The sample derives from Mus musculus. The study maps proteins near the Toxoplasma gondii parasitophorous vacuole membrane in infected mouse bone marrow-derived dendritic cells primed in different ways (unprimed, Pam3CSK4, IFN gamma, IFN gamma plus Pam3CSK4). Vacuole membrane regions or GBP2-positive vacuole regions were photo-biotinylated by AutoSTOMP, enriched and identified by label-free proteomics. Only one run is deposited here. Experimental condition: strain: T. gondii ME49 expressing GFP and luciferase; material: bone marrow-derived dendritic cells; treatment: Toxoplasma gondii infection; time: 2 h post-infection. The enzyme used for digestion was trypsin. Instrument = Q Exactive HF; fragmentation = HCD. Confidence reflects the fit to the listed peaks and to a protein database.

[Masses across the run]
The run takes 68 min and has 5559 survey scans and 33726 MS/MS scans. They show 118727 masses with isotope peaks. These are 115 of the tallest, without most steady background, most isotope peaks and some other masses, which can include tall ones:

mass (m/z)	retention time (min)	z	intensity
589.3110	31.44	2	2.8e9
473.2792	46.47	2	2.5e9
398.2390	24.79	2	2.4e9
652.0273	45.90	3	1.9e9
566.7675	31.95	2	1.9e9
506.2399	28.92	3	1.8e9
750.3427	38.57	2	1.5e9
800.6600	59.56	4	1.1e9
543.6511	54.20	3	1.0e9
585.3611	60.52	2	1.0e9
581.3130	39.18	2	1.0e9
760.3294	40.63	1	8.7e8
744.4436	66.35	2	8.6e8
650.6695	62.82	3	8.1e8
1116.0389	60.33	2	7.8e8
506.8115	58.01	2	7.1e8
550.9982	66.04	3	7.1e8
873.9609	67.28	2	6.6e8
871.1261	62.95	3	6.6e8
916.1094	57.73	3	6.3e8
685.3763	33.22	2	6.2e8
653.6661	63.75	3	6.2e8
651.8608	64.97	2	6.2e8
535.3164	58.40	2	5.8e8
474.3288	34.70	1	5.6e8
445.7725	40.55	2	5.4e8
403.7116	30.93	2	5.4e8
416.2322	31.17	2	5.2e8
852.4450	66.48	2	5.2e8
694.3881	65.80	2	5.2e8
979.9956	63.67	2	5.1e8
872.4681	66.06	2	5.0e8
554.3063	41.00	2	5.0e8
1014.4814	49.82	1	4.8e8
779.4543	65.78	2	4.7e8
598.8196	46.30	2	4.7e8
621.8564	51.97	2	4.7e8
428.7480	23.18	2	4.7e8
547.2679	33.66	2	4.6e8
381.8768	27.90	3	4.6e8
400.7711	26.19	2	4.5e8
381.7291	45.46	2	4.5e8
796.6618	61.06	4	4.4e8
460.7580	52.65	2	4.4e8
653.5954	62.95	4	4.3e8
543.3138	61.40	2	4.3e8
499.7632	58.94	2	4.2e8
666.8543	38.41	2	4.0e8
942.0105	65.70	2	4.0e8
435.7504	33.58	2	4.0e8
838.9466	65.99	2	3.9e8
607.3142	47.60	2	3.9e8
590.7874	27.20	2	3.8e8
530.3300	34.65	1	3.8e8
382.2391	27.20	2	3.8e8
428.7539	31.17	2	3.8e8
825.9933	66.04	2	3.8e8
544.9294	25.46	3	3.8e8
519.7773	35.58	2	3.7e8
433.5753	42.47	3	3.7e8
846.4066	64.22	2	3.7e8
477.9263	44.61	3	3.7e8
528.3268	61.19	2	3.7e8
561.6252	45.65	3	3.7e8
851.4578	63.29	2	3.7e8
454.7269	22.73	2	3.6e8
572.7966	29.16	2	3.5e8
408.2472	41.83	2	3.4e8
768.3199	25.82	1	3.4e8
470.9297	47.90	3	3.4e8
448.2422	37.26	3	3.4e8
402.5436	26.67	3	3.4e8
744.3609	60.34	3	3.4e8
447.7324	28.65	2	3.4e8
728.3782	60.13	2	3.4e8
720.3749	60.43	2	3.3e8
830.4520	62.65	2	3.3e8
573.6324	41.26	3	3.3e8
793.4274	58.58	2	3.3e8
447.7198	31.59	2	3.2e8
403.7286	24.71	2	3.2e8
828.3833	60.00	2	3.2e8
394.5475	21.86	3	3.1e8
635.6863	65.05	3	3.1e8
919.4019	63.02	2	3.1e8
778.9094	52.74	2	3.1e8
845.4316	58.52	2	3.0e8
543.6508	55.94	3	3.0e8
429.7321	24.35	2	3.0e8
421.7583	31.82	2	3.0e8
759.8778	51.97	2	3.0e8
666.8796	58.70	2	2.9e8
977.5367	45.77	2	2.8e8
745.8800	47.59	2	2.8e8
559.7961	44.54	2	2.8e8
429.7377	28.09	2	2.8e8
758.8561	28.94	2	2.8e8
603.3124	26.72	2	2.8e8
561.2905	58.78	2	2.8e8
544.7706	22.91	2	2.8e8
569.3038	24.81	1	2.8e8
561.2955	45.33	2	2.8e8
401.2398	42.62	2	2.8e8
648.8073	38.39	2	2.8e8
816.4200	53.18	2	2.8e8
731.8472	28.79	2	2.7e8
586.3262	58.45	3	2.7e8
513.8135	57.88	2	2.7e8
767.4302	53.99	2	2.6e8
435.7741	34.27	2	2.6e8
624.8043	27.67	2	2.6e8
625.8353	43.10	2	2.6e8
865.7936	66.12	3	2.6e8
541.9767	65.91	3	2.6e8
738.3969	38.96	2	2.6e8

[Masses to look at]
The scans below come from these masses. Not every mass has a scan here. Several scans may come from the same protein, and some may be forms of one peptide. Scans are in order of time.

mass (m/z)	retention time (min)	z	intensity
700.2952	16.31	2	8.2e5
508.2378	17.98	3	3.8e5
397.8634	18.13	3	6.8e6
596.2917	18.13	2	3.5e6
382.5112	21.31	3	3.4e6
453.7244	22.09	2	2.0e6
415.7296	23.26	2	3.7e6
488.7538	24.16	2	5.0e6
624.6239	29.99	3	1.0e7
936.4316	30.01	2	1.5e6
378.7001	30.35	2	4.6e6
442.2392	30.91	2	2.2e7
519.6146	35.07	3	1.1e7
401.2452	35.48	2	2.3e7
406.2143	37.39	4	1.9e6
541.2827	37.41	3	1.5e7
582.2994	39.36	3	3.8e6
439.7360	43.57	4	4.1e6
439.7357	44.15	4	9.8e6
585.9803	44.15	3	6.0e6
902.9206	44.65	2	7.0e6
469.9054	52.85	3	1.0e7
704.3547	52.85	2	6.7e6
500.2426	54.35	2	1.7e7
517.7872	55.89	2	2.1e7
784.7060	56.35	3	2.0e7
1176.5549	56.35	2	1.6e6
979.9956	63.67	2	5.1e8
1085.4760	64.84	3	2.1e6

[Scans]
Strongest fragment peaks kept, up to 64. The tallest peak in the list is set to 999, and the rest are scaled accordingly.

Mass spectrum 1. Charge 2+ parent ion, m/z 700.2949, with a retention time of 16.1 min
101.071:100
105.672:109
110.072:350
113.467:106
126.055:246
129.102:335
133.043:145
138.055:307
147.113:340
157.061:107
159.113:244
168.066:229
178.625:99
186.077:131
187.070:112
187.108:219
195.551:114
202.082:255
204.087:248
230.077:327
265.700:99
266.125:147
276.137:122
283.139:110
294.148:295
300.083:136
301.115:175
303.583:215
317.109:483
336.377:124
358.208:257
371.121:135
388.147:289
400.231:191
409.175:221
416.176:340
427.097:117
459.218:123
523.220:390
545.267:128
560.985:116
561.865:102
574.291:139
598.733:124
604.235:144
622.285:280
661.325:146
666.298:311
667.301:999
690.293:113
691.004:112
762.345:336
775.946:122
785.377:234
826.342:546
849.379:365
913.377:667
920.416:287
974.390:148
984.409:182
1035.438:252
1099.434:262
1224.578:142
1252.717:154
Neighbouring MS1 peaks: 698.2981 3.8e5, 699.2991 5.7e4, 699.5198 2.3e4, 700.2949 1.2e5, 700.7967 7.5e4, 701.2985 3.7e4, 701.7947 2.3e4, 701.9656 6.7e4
Fragment ions:
129.102: y1-H2O
147.113: y1
159.113: a2
187.108: b2
276.137: y2-H2O
283.139: b3-H2O
294.148: y2
301.115: int NDA
317.109: int SND
388.147: int SNDA
409.175: y3
416.176: b4
459.218: y4-CH4SO
523.220: y4
598.733: y11-NH3++
622.285: y5
762.345: y7-CH4SO
826.342: y7
849.379: y8-CH4SO
913.377: y8
920.416: y9-CH4SO
974.390: b10-NH3
984.409: y9
1035.438: y10-CH4SO
1099.434: y10
Sequences that fit:
1. VSNDASGM(ox)VNDM(ox)K - near certain, 99%
Source protein: Nuclear pore complex protein Nup214 (Nup214, Q80U93)

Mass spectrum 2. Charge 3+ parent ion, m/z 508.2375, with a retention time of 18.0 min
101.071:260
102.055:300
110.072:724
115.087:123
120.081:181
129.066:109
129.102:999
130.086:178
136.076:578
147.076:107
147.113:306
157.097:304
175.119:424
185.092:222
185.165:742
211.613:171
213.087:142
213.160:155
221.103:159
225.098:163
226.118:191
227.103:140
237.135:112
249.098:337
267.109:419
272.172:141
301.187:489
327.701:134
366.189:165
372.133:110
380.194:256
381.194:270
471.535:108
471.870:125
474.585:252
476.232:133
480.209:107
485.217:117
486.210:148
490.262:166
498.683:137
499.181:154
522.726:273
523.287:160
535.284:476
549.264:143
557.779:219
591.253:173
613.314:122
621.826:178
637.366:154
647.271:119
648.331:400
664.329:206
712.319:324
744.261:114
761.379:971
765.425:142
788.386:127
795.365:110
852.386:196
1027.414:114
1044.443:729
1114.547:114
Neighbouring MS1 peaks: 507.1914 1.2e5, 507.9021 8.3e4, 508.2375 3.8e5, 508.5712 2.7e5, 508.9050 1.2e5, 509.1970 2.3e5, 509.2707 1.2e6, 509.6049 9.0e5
Fragment ions:
102.055: imm E
110.072: imm H
129.102: y1-H2O
130.086: y1-NH3
147.113: y1
185.165: a2
213.160: b2
301.187: y3
372.133: int PC(cam)N
380.194: int IEH
522.726: y9++
591.253: y10++
712.319: y12++
744.261: int PC(cam)NEEN
1027.414: y9-NH3
1044.443: y9
Sequences that fit:
1. VIEHPC(cam)NEENPGK - near certain, 99%
Source protein: Rho GTPase-activating protein 24 (Arhgap24, Q8C4V1)

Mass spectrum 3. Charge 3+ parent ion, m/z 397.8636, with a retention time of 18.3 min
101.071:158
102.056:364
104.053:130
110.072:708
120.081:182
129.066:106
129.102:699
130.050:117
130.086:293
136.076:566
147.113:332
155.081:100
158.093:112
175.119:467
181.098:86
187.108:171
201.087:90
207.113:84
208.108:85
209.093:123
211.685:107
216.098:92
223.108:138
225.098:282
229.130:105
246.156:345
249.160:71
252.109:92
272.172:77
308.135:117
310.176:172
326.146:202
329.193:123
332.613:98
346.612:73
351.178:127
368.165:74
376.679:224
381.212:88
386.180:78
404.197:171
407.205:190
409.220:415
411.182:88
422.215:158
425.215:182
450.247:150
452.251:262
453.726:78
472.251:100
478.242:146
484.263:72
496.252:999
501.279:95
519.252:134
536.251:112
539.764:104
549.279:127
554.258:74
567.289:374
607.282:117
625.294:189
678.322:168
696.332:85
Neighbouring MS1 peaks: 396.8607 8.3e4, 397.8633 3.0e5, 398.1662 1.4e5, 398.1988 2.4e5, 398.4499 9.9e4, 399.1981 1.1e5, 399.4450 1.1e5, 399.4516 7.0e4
Fragment ions:
102.056: imm E
110.072: imm H
136.076: imm Y
158.093: y1-NH3
175.119: y1
201.087: int AE
225.098: b2
229.130: y2-NH3
246.156: y2
308.135: b3-H2O
326.146: b3
407.205: b4-H2O
409.220: y3
425.215: b4
478.242: b5-H2O
496.252: b5
549.279: y5-H2O
567.289: y5
607.282: b6-H2O
625.294: b6
678.322: b7-H2O
696.332: b7
Sequences that fit:
1. SHTVAEASYAR - near certain, 99%
Source protein: Unconventional myosin-Ig (Myo1g, Q5SUA5)

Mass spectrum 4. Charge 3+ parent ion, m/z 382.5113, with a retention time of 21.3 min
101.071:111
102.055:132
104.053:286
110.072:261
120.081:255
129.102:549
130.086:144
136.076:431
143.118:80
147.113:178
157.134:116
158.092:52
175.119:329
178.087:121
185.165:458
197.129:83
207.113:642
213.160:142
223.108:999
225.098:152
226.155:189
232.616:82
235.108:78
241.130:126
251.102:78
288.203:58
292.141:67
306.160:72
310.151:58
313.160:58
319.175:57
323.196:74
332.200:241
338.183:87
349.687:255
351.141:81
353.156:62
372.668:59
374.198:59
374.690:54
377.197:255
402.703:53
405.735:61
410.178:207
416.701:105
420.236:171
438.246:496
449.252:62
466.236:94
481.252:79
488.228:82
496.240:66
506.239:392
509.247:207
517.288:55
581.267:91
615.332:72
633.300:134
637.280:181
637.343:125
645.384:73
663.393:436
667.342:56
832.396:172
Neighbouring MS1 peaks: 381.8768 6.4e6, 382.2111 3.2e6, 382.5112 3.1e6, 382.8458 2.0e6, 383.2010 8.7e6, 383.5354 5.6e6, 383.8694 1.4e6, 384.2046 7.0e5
Fragment ions:
101.071: imm Q
102.055: imm E
104.053: imm M
110.072: imm H
158.092: y1-NH3
175.119: y1
225.098: b2
306.160: y2
353.156: b3
377.197: y3
410.178: b4
481.252: a5
488.228: y4-H2O
506.239: y4
509.247: b5
637.280: y5
Sequences that fit:
1. SHQGVMEAMR - near certain, 99%
Source protein: Unconventional myosin-Ig (Myo1g, Q5SUA5)

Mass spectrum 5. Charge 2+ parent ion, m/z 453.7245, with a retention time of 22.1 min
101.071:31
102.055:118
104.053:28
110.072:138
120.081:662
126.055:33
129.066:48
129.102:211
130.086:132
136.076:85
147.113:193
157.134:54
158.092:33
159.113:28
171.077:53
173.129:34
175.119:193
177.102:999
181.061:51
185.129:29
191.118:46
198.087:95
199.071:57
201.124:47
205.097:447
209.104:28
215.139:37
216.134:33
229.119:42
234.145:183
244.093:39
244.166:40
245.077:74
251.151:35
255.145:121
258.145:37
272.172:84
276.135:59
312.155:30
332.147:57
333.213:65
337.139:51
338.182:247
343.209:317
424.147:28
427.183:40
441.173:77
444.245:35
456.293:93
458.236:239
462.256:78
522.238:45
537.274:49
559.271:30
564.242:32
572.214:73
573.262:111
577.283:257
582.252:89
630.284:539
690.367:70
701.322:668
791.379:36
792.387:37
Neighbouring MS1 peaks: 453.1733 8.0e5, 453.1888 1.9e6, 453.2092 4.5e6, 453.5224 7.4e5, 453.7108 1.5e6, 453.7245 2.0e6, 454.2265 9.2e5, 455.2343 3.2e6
Fragment ions:
102.055: a1
129.102: y1-H2O
130.086: y1-NH3
147.113: y1
199.071: b2-H2O
216.134: y2-H2O
234.145: y2
312.155: b3-H2O
333.213: y3
427.183: b4-H2O
444.245: y4-H2O
462.256: y4
559.271: y5-H2O
577.283: y5
690.367: y6
Sequences that fit:
1. ESLDEVSK - near certain, 99%
Source protein: Mitochondrial import inner membrane translocase subunit TIM44 (Timm44, O35857)

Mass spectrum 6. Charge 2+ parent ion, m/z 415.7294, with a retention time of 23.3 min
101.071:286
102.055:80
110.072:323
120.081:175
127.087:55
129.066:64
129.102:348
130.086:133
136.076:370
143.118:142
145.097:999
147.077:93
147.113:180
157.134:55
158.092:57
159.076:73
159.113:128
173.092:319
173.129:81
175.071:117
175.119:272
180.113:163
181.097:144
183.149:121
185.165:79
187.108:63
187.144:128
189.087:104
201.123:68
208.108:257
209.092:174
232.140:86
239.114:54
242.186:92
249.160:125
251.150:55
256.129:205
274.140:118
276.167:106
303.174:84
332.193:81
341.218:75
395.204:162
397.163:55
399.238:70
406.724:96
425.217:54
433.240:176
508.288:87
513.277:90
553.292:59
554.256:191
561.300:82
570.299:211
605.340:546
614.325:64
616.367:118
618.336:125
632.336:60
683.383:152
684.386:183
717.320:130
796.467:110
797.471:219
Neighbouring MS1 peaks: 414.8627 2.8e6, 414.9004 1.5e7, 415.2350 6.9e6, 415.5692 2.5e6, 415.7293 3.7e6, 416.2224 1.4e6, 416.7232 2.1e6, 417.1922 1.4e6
Fragment ions:
101.071: a1
136.076: imm Y
158.092: y1-NH3
175.119: y1
208.108: b2-H2O
209.092: b2-NH3
232.140: y2
303.174: y5++
395.204: y3
406.724: precursor-H2O++
508.288: y4
605.340: y5
Sequences that fit:
1. QPPLYGR - near certain, 99%
Source protein: Unconventional myosin-Ig (Myo1g, Q5SUA5) (or a close relative)
Further peaks fit a co-eluting peptide: TASSVLLHTGQK, 3+, precursor 414.57. Ions: y1 147.113, b2 173.092, y3 332.193, y4 433.240, y5 570.299, y6 683.383, y7 796.467

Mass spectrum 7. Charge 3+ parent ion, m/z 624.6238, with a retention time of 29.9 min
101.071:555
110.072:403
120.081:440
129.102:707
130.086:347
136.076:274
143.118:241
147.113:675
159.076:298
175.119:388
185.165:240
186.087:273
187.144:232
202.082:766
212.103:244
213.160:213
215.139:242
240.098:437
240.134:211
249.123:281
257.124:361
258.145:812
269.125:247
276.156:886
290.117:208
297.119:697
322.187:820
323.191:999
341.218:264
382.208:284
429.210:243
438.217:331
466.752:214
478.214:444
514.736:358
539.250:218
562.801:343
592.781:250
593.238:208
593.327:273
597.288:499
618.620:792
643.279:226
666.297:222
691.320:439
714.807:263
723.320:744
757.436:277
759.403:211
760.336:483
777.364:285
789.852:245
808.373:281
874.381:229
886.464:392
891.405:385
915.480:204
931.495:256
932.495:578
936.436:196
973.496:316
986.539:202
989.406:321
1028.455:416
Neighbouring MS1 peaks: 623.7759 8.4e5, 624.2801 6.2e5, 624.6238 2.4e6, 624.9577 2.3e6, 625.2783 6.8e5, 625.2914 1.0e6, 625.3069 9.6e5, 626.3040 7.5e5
Fragment ions:
101.071: a1
110.072: imm H
129.102: y1-H2O
130.086: y1-NH3
147.113: y1
186.087: b2
240.098: b3-NH3
257.124: b3
258.145: y2-H2O
276.156: y2
478.214: y4
514.736: y9++
539.250: b11-H2O++
592.781: y11++
593.238: y5
618.620: precursor-H2O+++
666.297: y12++
691.320: y13-CH4SO++
714.807: y13-NH3++
723.320: y13++
760.336: y7-NH3
777.364: y7
789.852: b16-H2O++
808.373: y15++
874.381: y8-NH3
891.405: y8
936.436: precursor++
1028.455: y9
Sequences that fit:
1. QGAGLNM(ox)GVHNALDSDEK - near certain, 99%
Source protein: Unconventional myosin-Ig (Myo1g, Q5SUA5)

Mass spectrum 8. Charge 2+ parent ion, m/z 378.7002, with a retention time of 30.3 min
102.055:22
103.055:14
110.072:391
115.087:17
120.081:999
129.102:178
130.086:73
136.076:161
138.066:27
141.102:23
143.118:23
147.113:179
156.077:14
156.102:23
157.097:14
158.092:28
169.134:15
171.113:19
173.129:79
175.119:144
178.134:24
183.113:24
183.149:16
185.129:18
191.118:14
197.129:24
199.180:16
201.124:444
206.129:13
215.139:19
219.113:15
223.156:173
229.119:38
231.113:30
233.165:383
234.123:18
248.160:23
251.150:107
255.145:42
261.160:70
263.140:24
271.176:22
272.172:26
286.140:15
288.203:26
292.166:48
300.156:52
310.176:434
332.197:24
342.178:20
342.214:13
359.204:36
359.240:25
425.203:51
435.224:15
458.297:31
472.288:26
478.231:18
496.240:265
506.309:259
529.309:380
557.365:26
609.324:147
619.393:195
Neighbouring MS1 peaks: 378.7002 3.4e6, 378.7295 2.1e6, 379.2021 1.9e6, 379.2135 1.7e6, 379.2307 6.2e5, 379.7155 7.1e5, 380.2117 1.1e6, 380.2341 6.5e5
Fragment ions:
129.102: y1-H2O
130.086: y1-NH3
147.113: y1
169.134: a2
197.129: b2
261.160: y2
478.231: b5-H2O
496.240: b5
Sequences that fit:
1. VPPSDNK - long shot, 35%
2. none of these - likely, 65%
Source protein: Sorbin and SH3 domain containing 1 (Sorbs1, A0A668KL65), if the peptide is right

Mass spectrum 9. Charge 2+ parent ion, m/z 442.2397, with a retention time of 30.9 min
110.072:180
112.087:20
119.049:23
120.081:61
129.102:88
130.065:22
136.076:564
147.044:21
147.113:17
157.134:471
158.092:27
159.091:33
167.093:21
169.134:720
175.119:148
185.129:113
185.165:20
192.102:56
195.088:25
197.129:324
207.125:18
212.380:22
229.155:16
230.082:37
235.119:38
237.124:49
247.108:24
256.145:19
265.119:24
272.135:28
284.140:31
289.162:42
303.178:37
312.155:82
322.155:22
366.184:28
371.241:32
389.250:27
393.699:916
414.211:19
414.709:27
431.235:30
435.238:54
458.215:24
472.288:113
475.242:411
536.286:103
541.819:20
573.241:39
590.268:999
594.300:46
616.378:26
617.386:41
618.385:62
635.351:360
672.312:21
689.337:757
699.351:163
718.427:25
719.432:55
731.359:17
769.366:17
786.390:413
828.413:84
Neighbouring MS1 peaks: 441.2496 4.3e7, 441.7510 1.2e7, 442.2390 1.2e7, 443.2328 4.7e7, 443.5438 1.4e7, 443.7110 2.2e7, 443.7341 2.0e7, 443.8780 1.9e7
Fragment ions:
112.087: imm R-NH3
136.076: imm Y
157.134: a2
158.092: y1-NH3
175.119: y1
185.129: b2
322.155: y2
371.241: y3-CH4SO
435.238: y3
472.288: y4-CH4SO
536.286: y4
635.351: y5-CH4SO
699.351: y5
Sequences that fit:
1. AIYTIM(ox)R - near certain, 99%
Source protein: Unconventional myosin-Ig (Myo1g, Q5SUA5)
Further peaks fit a co-eluting peptide: VPVDWNR, 2+, precursor 443.23. Ions: b2 197.129, y2 289.162, y3 475.242, y4 590.268, y5 689.337, y6 786.390

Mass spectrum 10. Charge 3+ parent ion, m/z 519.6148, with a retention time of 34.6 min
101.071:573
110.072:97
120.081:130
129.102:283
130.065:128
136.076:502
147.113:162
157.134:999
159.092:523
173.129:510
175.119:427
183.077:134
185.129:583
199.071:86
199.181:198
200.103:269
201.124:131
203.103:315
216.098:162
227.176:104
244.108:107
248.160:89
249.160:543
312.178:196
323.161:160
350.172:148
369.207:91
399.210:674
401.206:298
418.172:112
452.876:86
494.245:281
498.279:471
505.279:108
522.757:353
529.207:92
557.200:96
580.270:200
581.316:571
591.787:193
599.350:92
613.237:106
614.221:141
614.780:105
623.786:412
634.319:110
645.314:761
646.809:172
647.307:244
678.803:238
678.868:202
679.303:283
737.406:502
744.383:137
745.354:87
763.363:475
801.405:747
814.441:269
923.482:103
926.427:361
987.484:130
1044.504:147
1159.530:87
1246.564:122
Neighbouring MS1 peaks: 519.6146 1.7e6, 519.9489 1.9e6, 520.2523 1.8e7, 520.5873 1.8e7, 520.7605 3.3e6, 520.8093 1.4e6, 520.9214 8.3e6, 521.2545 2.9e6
Fragment ions: no ion series assigned
Sequences that fit: no peptide assigned

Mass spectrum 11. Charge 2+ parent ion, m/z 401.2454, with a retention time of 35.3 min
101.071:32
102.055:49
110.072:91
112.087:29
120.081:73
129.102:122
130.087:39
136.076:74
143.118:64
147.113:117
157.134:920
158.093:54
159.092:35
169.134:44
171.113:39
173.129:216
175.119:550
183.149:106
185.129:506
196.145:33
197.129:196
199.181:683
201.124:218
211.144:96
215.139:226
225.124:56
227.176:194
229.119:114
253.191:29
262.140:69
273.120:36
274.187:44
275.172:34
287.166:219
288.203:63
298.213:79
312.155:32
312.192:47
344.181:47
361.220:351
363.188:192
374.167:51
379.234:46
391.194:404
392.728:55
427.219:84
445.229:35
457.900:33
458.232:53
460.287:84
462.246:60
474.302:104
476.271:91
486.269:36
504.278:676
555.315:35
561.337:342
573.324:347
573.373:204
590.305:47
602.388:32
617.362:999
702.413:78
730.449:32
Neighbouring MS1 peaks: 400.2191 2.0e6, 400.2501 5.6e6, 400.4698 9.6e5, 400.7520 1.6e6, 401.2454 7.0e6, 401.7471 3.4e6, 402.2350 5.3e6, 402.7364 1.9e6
Fragment ions:
112.087: imm R-NH3
157.134: a2
158.093: y1-NH3
175.119: y1
185.129: b2
197.129: int LT-H2O
199.181: int LL-CO
215.139: int LT
227.176: int LL
273.120: y2-NH3
298.213: b3
374.167: y3-NH3
391.194: y3
486.269: y4-H2O
504.278: y4
617.362: y5
730.449: y6
Sequences that fit:
1. ALLLTDR - near certain, 99%
Source protein: Unconventional myosin-Ig (Myo1g, Q5SUA5)

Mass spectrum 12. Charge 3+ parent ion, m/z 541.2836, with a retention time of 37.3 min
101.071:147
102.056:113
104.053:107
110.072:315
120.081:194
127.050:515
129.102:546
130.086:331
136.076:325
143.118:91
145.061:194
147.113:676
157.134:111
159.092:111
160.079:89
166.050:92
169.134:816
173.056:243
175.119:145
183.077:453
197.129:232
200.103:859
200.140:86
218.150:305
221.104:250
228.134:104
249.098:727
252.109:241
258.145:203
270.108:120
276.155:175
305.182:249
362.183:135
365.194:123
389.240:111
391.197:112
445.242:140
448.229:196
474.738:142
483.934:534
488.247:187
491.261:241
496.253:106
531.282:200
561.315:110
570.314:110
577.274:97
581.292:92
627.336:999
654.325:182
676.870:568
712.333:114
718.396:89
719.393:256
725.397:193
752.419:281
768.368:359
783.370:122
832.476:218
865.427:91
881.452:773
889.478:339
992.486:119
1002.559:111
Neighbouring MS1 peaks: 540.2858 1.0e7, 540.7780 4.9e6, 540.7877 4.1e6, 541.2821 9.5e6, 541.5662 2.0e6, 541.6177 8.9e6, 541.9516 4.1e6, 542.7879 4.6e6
Fragment ions:
102.056: imm E
110.072: imm H
129.102: y1-H2O
130.086: y1-NH3
136.076: imm Y
145.061: a2
147.113: y1
173.056: b2
252.109: int GGH
258.145: y2-H2O
270.108: b3
276.155: y2
365.194: int GGHI
389.240: y3
445.242: y7++
448.229: int PVGGH
483.934: y13+++
561.315: y9-H2O++
570.314: y9++
627.336: y11++
676.870: y12++
725.397: y13++
752.419: y6
889.478: y7
1002.559: y8
Sequences that fit:
1. GDPVGGHIHSYLLEK - near certain, 99%
Source protein: Unconventional myosin-Ig (Myo1g, Q5SUA5)
Further peaks fit a co-eluting peptide: AQLNYWSAK, 2+, precursor 540.78. Ions: b2 200.103, y2 218.150, y3 305.182, y4 491.261, y5 654.325, y6 768.368, y7 881.452

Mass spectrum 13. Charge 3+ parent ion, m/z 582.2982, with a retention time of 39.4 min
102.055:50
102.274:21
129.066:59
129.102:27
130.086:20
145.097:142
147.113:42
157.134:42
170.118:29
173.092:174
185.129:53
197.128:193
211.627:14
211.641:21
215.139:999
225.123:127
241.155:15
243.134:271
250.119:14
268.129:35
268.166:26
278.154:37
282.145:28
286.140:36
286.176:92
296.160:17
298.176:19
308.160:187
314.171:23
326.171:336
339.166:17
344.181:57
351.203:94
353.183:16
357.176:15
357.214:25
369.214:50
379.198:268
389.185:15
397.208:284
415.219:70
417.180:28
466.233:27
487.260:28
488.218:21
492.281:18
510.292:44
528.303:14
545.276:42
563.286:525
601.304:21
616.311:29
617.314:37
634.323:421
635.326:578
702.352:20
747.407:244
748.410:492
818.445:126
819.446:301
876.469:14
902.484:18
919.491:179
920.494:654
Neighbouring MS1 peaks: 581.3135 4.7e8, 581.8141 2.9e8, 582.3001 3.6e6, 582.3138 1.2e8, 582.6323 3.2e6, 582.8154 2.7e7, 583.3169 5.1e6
Fragment ions:
487.260: y4
601.304: y5
702.352: y6
Sequences that fit:
1. HIM(ox)QYIAAVTNPSQR - toss-up, 60%
2. LAGGYENVPTVDIHMK selected as M+1 - long shot, 20%
3. none of these - long shot, 20%
More than one sequence is compatible with the scan.
Source protein: Unconventional myosin-Ig (Myo1g, Q5SUA5), if the peptide is right
Further peaks fit a co-eluting peptide: EITALAPSTMK, 2+, precursor 581.31. Ions: y1 147.113, b2 243.134, y2 278.154, b3 344.181, y3 379.198, b4 415.219, y4 466.233, b5 528.303, y5 563.286, y6 634.323, y7 747.407, y8 818.445, y9 919.491

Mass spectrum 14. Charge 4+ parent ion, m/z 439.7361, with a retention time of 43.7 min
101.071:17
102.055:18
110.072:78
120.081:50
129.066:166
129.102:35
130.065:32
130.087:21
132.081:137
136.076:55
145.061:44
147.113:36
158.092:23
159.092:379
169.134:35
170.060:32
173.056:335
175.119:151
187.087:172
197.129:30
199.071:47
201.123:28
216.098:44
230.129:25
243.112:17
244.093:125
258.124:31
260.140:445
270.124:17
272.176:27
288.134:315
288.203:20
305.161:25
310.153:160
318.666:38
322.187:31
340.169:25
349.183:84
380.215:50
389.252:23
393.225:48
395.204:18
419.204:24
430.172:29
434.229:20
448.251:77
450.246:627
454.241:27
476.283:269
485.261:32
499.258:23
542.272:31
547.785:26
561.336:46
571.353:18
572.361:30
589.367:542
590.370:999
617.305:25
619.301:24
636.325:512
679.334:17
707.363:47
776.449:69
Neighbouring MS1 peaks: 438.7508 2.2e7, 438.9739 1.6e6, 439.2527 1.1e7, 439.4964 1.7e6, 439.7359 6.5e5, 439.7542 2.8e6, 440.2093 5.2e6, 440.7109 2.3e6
Fragment ions:
102.055: a1
110.072: imm H
129.102: y1-H2O
130.087: y1-NH3
147.113: y1
419.204: b4-H2O
434.229: y7++
Sequences that fit:
1. EGHLPEILSM(ox)IHVHK - toss-up, 60%
2. none of these - toss-up, 40%
Source protein: Cystine/glutamate transporter (Slc7a11, Q9WTR6), if the peptide is right
Further peaks fit a co-eluting peptide: DGAWGAFR, 2+, precursor 440.21. Ions: b2 173.056, y1 175.119, b3 244.093, y2 322.187, y3 393.225, b4 430.172, y4 450.246, y5 636.325, y6 707.363

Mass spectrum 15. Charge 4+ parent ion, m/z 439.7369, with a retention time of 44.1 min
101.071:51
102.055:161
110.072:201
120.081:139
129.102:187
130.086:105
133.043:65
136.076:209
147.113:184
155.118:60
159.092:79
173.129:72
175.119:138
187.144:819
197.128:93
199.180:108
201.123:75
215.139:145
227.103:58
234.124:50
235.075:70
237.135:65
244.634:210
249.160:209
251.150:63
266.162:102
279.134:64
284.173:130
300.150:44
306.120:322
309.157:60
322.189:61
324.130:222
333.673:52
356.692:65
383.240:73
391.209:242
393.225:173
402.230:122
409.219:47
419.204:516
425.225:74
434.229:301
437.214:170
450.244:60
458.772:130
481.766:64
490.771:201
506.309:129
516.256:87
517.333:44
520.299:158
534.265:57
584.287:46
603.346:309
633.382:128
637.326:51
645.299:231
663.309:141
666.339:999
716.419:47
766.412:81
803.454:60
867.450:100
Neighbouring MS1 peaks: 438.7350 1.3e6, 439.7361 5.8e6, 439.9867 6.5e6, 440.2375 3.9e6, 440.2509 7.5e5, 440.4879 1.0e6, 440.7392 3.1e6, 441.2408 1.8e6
Fragment ions:
102.055: a1
110.072: imm H
129.102: y1-H2O
130.086: y1-NH3
147.113: y1
266.162: y2-H2O
284.173: y2
306.120: b3-H2O
324.130: b3
383.240: y3
402.230: y7-CH4SO++
409.219: a4
419.204: b4-H2O
425.225: y7-H2O++
434.229: y7++
437.214: b4
458.772: y8-CH4SO++
481.766: y8-H2O++
490.771: y8++
516.256: b5-H2O
520.299: y4
534.265: b5
633.382: y5
645.299: b6-H2O
663.309: b6
716.419: y6-CH4SO
803.454: y7-CH4SO
867.450: y7
Sequences that fit:
1. EGHLPEILSM(ox)IHVHK - near certain, 99%
Source protein: Cystine/glutamate transporter (Slc7a11, Q9WTR6)

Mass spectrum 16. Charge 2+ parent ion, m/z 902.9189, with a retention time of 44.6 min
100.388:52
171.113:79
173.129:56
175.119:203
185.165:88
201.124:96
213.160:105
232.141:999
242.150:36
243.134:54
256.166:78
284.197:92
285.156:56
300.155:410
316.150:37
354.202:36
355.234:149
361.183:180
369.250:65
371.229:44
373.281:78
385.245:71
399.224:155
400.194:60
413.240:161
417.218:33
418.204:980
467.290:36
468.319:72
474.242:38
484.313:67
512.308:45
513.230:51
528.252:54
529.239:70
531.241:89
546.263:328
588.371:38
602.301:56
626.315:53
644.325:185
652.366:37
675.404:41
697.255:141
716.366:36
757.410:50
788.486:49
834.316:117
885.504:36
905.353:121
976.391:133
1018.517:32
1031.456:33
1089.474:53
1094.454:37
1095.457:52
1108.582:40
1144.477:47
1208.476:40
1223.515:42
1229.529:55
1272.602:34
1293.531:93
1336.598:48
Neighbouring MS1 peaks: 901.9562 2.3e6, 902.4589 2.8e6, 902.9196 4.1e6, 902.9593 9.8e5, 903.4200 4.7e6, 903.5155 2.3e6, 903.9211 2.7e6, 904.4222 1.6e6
Fragment ions:
171.113: b2
175.119: y1
185.165: int LV-CO
213.160: int LV
232.141: y2
243.134: int EL
256.166: int LAA
300.155: b3
361.183: y3
385.245: a4
399.224: int GELV
400.194: y4-H2O
413.240: b4
417.218: int LVGM(ox)
418.204: y4
484.313: a5
512.308: b5
528.252: y5-H2O
529.239: y5-NH3
546.263: y5
652.366: b7-CH4SO
697.255: y6
716.366: b7
834.316: y7
905.353: y8
976.391: y9
1089.474: y10
1108.582: b11
1229.529: y12-CH4SO
1293.531: y12
Sequences that fit:
1. IGELVGM(ox)LAAHC(triox)QGEGR - very likely, 90%
Source protein: Unconventional myosin-Ig (Myo1g, Q5SUA5)

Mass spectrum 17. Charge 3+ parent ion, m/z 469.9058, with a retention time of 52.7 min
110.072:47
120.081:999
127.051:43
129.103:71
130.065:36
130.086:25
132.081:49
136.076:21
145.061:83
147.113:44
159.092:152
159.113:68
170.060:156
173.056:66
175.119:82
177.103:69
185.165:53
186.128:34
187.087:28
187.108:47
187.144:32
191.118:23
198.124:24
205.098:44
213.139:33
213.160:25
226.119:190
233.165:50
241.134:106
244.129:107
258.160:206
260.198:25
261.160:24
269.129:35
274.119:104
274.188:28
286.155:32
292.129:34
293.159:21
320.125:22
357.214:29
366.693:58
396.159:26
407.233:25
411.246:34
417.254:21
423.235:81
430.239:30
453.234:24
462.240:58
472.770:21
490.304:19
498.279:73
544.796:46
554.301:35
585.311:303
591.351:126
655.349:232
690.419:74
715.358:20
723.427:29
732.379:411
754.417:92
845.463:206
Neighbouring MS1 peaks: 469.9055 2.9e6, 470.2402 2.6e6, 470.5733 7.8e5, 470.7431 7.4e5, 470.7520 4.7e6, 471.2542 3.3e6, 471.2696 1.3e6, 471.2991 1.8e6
Fragment ions:
110.072: imm H
120.081: imm F
145.061: a2
159.113: int SV-CO
173.056: b2
175.119: y1
177.103: int GF-CO
185.165: int VL-CO
187.108: int SV
205.098: int GF
213.160: int VL
226.119: int GSV-H2O
233.165: int LF-CO
244.129: int GSV
261.160: int LF
274.188: y2
292.129: a3
293.159: y5++
320.125: b3
357.214: int GSVL
366.693: y6++
411.246: y3
423.235: y7++
472.770: y8++
498.279: y4
544.796: y10++
585.311: y5
715.358: y6-NH3
732.379: y6
845.463: y7
Sequences that fit:
1. DGFGSVLFSSHVR - near certain, 99%
Source protein: Unconventional myosin-Ig (Myo1g, Q5SUA5)
Further peaks fit a co-eluting peptide: WVTFM(ox)LK, 2+, precursor 470.75. Ions: y1 147.113, y2 260.198, b2 286.155, y3 407.233, y4 554.301, y5 655.349, y6 754.417

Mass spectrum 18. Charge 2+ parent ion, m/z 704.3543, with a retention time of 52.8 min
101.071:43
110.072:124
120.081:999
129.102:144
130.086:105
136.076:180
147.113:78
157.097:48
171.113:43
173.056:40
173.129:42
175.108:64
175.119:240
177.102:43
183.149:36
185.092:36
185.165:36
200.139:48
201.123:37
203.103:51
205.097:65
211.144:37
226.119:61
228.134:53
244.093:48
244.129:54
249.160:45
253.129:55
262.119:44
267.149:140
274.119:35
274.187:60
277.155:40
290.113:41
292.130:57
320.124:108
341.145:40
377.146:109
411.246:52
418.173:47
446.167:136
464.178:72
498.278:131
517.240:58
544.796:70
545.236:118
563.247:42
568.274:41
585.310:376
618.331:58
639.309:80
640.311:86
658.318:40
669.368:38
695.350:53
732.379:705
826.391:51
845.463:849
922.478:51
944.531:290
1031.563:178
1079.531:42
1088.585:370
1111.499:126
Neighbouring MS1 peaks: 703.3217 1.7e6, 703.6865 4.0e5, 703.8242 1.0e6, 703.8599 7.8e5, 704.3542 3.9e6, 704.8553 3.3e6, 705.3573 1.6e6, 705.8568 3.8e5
Same neutral mass as scan 17, at another charge and at about the same time. The peaks in common include scan 17's y1, y2, y3, y4, y5, y6, y7 and y10++.
Fragment ions:
110.072: imm H
120.081: imm F
173.056: b2
175.119: y1
177.102: int GF-CO
205.097: int GF
226.119: int GSV-H2O
244.129: int GSV
262.119: int GFG
274.187: y2
292.130: a3
320.124: b3
377.146: b4
411.246: y3
446.167: b5-H2O
464.178: b5
498.278: y4
544.796: y10++
545.236: b6-H2O
563.247: b6
585.310: y5
618.331: y11++
658.318: b7-H2O
695.350: precursor-H2O++
732.379: y6
845.463: y7
944.531: y8
1031.563: y9
1088.585: y10
Sequences that fit:
1. DGFGSVLFSSHVR - near certain, 99%
Source protein: Unconventional myosin-Ig (Myo1g, Q5SUA5)

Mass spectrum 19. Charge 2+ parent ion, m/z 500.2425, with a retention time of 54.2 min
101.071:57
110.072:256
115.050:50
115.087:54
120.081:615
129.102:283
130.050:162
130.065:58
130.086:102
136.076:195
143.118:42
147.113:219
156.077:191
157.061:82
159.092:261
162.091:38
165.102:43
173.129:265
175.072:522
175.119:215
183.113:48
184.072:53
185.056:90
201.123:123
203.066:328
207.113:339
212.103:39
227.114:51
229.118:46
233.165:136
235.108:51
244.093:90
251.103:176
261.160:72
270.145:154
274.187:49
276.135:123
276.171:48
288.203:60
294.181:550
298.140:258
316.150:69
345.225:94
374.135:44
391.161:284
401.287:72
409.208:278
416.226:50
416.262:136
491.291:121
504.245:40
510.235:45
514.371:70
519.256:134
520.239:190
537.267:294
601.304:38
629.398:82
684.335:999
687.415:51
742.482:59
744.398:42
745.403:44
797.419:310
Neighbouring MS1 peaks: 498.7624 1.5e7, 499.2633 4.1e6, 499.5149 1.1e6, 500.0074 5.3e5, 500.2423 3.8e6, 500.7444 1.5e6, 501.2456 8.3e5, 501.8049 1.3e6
Fragment ions:
101.071: imm Q
120.081: imm F
129.102: y1-H2O
130.086: y1-NH3
147.113: y1
173.129: int SL-CO
175.072: a2
183.113: int SL-H2O
185.056: b2-H2O
201.123: int SL
203.066: b2
233.165: int LF-CO
244.093: int QD
261.160: int LF
276.135: int FQ
276.171: y2-H2O
294.181: y2
298.140: b3-H2O
316.150: b3
391.161: int FQD
409.208: y3
504.245: int LFQD
519.256: y4-H2O
520.239: y4-NH3
537.267: y4
684.335: y5
797.419: y6
Sequences that fit:
1. DSLFQDFK - near certain, 99%
Source protein: Unconventional myosin-Ig (Myo1g, Q5SUA5)

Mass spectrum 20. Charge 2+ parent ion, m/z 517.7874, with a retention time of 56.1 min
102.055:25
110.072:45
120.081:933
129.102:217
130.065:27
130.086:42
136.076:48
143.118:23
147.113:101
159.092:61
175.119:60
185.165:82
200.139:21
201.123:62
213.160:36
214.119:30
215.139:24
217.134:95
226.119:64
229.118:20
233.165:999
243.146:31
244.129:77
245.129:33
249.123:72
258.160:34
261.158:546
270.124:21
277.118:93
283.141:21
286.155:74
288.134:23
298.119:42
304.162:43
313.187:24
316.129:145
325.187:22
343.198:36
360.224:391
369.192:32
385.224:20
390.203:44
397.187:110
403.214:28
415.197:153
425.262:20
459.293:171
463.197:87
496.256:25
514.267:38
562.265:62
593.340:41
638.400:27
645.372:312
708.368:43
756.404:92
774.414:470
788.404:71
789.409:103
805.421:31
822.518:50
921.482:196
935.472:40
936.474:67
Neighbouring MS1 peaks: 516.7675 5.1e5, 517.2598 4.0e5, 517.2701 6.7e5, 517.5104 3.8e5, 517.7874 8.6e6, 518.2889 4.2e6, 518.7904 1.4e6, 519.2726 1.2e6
Fragment ions:
102.055: imm E
120.081: imm F
129.102: y1-H2O
130.086: y1-NH3
147.113: y1
159.092: imm W
214.119: int VN
233.165: a2
243.146: y2-H2O
244.129: y2-NH3
249.123: int FE-CO
258.160: int WV-CO
261.158: b2
277.118: int FE
286.155: int WV
288.134: int EW-CO
298.119: int EW-H2O
313.187: int VVN
316.129: int EW
343.198: y3-NH3
360.224: y3
385.224: int WVV
390.203: b3
397.187: int EWV-H2O
415.197: int EWV
459.293: y4
463.197: int FEW
514.267: int EWVV
562.265: int FEWV
645.372: y5
756.404: b6-H2O
774.414: b6
921.482: y7
Sequences that fit:
1. LFEWVVNK - near certain, 99%
Source protein: Unconventional myosin-Ig (Myo1g, Q5SUA5)

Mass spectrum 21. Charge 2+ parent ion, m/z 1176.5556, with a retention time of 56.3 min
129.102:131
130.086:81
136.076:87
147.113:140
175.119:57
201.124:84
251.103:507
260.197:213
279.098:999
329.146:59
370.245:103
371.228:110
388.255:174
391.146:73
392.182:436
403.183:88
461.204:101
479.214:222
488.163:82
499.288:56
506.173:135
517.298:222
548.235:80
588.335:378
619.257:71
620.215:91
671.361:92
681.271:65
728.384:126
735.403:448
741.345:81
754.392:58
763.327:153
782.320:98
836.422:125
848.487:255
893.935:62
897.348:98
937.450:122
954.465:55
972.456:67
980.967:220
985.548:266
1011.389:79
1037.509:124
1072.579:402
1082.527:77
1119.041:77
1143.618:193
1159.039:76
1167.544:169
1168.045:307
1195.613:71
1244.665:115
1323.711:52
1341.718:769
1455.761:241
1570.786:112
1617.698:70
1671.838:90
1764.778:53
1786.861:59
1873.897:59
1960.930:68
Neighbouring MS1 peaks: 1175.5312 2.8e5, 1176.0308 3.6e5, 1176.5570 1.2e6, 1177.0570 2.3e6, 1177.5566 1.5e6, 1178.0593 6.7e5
Fragment ions:
129.102: y1-H2O
130.086: y1-NH3
136.076: imm Y
147.113: y1
201.124: int LS
251.103: a2
260.197: y2
279.098: b2
329.146: int AEQ
370.245: y3-H2O
371.228: y3-NH3
388.255: y3
391.146: int SSDT
392.182: b3
403.183: int LSSD
461.204: b4-H2O
479.214: b4
499.288: y4-H2O
517.298: y4
548.235: b5-H2O
588.335: y5
671.361: y12++
681.271: b6
728.384: y13++
735.403: y6
782.320: b7
836.422: y15++
848.487: y7
893.935: y16++
897.348: b8
937.450: y17++
972.456: y18-NH3++
980.967: y18++
985.548: y8
1011.389: b9
1037.509: y19++
1072.579: y9
1119.041: y20++
1143.618: y10
1167.544: precursor-H2O++
1168.045: precursor-NH3++
1244.665: y11
1323.711: y12-H2O
1341.718: y12
1455.761: y13
1570.786: y14
1617.698: b15
1671.838: y15
1764.778: b16
1786.861: y16
1873.897: y17
1960.930: y18
Sequences that fit:
1. DYLSSDTDNPTASHLFAEQLK - near certain, 99%
Source protein: Unconventional myosin-Ig (Myo1g, Q5SUA5)

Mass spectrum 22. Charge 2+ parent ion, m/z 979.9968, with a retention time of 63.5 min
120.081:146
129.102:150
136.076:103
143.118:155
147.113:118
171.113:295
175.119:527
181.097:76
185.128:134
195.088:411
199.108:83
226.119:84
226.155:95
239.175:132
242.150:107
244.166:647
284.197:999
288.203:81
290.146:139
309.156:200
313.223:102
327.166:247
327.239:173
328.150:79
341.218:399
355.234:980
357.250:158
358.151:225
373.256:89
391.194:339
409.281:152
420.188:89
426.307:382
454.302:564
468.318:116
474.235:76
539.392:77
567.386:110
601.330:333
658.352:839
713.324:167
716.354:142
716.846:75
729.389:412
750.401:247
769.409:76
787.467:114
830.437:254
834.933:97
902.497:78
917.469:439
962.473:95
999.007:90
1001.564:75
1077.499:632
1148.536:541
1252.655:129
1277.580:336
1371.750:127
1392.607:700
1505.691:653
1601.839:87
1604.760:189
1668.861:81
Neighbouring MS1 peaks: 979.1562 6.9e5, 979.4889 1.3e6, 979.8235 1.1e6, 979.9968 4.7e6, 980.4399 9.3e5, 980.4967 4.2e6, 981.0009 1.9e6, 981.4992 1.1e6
Fragment ions:
143.118: a2
171.113: b2
175.119: y1
185.128: int LA
226.119: int AGP
284.197: b3
290.146: y2
327.166: int TAGP
327.239: a4
355.234: b4
391.194: y3
426.307: a5
454.302: b5
539.392: a6
567.386: b6
601.330: y5
658.352: y6
729.389: y7
830.437: y8
917.469: y9
1077.499: y10
1148.536: y11
1277.580: y12
1392.607: y13
1505.691: y14
1604.760: y15
Sequences that fit:
1. GILAVLDEAC(cam)STAGPITDR - near certain, 99%
Source protein: Unconventional myosin-Ig (Myo1g, Q5SUA5)
Further peaks fit a co-eluting peptide: GHYTEGAELVDSVLDVVR, 2+, precursor 979.99. Ions: b2 195.088, b3 358.151, y3 373.256, y7 787.467, y8 902.497, y9 1001.564, y13 1371.750, y15 1601.839

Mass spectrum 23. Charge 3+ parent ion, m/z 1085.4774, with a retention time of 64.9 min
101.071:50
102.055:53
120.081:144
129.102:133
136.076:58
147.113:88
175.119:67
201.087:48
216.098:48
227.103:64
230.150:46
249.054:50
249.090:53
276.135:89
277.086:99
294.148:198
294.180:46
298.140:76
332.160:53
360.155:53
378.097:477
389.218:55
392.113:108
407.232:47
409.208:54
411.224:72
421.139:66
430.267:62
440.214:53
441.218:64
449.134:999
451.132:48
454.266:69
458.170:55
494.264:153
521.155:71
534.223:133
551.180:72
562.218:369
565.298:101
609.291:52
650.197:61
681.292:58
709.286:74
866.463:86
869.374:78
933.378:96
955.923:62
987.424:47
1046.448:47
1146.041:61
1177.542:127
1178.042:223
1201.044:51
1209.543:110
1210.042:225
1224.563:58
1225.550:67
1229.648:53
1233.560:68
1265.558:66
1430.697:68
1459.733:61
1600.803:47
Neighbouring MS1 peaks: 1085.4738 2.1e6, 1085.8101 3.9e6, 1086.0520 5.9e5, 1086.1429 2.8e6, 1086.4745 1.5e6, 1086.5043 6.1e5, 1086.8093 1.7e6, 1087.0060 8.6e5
Fragment ions:
101.071: imm Q
102.055: imm E
120.081: imm F
129.102: y1-H2O
136.076: imm Y
147.113: y1
249.090: a2
277.086: b2
392.113: b3
521.155: b4
650.197: b5
933.378: y7
1046.448: y8
Sequences that fit:
1. M(ox)EDEEGPEYGKPDFVLLDQLTM(diox)EDFMK - long shot, 20%
2. M(ox)EDEEGPEYGKPDFVLLDQLTMEDFM(diox)K - long shot, 10%
3. none of these - likely, 70%
The fragments leave the site open.
Source protein: Unconventional myosin-Ig (Myo1g, Q5SUA5), if the peptide is right

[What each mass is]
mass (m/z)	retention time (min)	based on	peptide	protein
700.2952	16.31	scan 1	VSNDASGM(ox)VNDM(ox)K	Nup214
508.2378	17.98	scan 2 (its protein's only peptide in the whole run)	VIEHPC(cam)NEENPGK	Arhgap24 (rests on one peptide)
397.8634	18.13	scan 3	SHTVAEASYAR	Myo1g
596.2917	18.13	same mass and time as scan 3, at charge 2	SHTVAEASYAR	Myo1g
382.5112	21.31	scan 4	SHQGVMEAMR	Myo1g
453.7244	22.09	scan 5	ESLDEVSK	Timm44
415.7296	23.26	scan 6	QPPLYGR	Myo1g (or a close relative)
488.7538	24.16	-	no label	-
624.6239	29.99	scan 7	QGAGLNM(ox)GVHNALDSDEK	Myo1g
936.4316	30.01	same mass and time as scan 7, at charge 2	QGAGLNM(ox)GVHNALDSDEK	Myo1g
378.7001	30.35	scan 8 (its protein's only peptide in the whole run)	VPPSDNK (only a guess)	Sorbs1, if the peptide is right (rests on one peptide)
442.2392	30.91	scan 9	AIYTIM(ox)R	Myo1g
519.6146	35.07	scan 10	no label	-
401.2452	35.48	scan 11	ALLLTDR	Myo1g
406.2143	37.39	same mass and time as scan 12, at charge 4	GDPVGGHIHSYLLEK	Myo1g
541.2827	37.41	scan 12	GDPVGGHIHSYLLEK	Myo1g
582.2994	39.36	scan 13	HIM(ox)QYIAAVTNPSQR (uncertain)	Myo1g, if the peptide is right
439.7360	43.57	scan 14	EGHLPEILSM(ox)IHVHK (uncertain)	Slc7a11, if the peptide is right
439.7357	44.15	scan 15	EGHLPEILSM(ox)IHVHK	Slc7a11
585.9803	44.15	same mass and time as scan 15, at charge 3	EGHLPEILSM(ox)IHVHK	Slc7a11
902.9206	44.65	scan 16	IGELVGM(ox)LAAHC(triox)QGEGR	Myo1g
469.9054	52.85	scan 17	DGFGSVLFSSHVR	Myo1g
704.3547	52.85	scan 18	DGFGSVLFSSHVR	Myo1g
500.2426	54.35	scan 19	DSLFQDFK	Myo1g
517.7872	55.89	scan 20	LFEWVVNK	Myo1g
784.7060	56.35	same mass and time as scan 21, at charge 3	DYLSSDTDNPTASHLFAEQLK	Myo1g
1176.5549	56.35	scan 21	DYLSSDTDNPTASHLFAEQLK	Myo1g
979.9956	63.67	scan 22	GILAVLDEAC(cam)STAGPITDR	Myo1g
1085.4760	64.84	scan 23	M(ox)EDEEGPEYGKPDFVLLDQLTM(diox)EDFMK (only a guess)	Myo1g, if the peptide is right

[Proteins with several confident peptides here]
- Scans 3, 4, 6, 7, 9, 11, 12, 16, 17, 18, 19, 20, 21 and 22: 13 peptides of Unconventional myosin-Ig (Myo1g, Q5SUA5). These scans cover residues 180-194, 239-266, 348-358, 369-376, 469-487, 543-550, 741-747, 770-776, 844-864, 870-882, 894-900 and 960-976 of its 1024 residues. 1 of the peptides could also come from a close relative. Scans 13 and 23 may belong here too.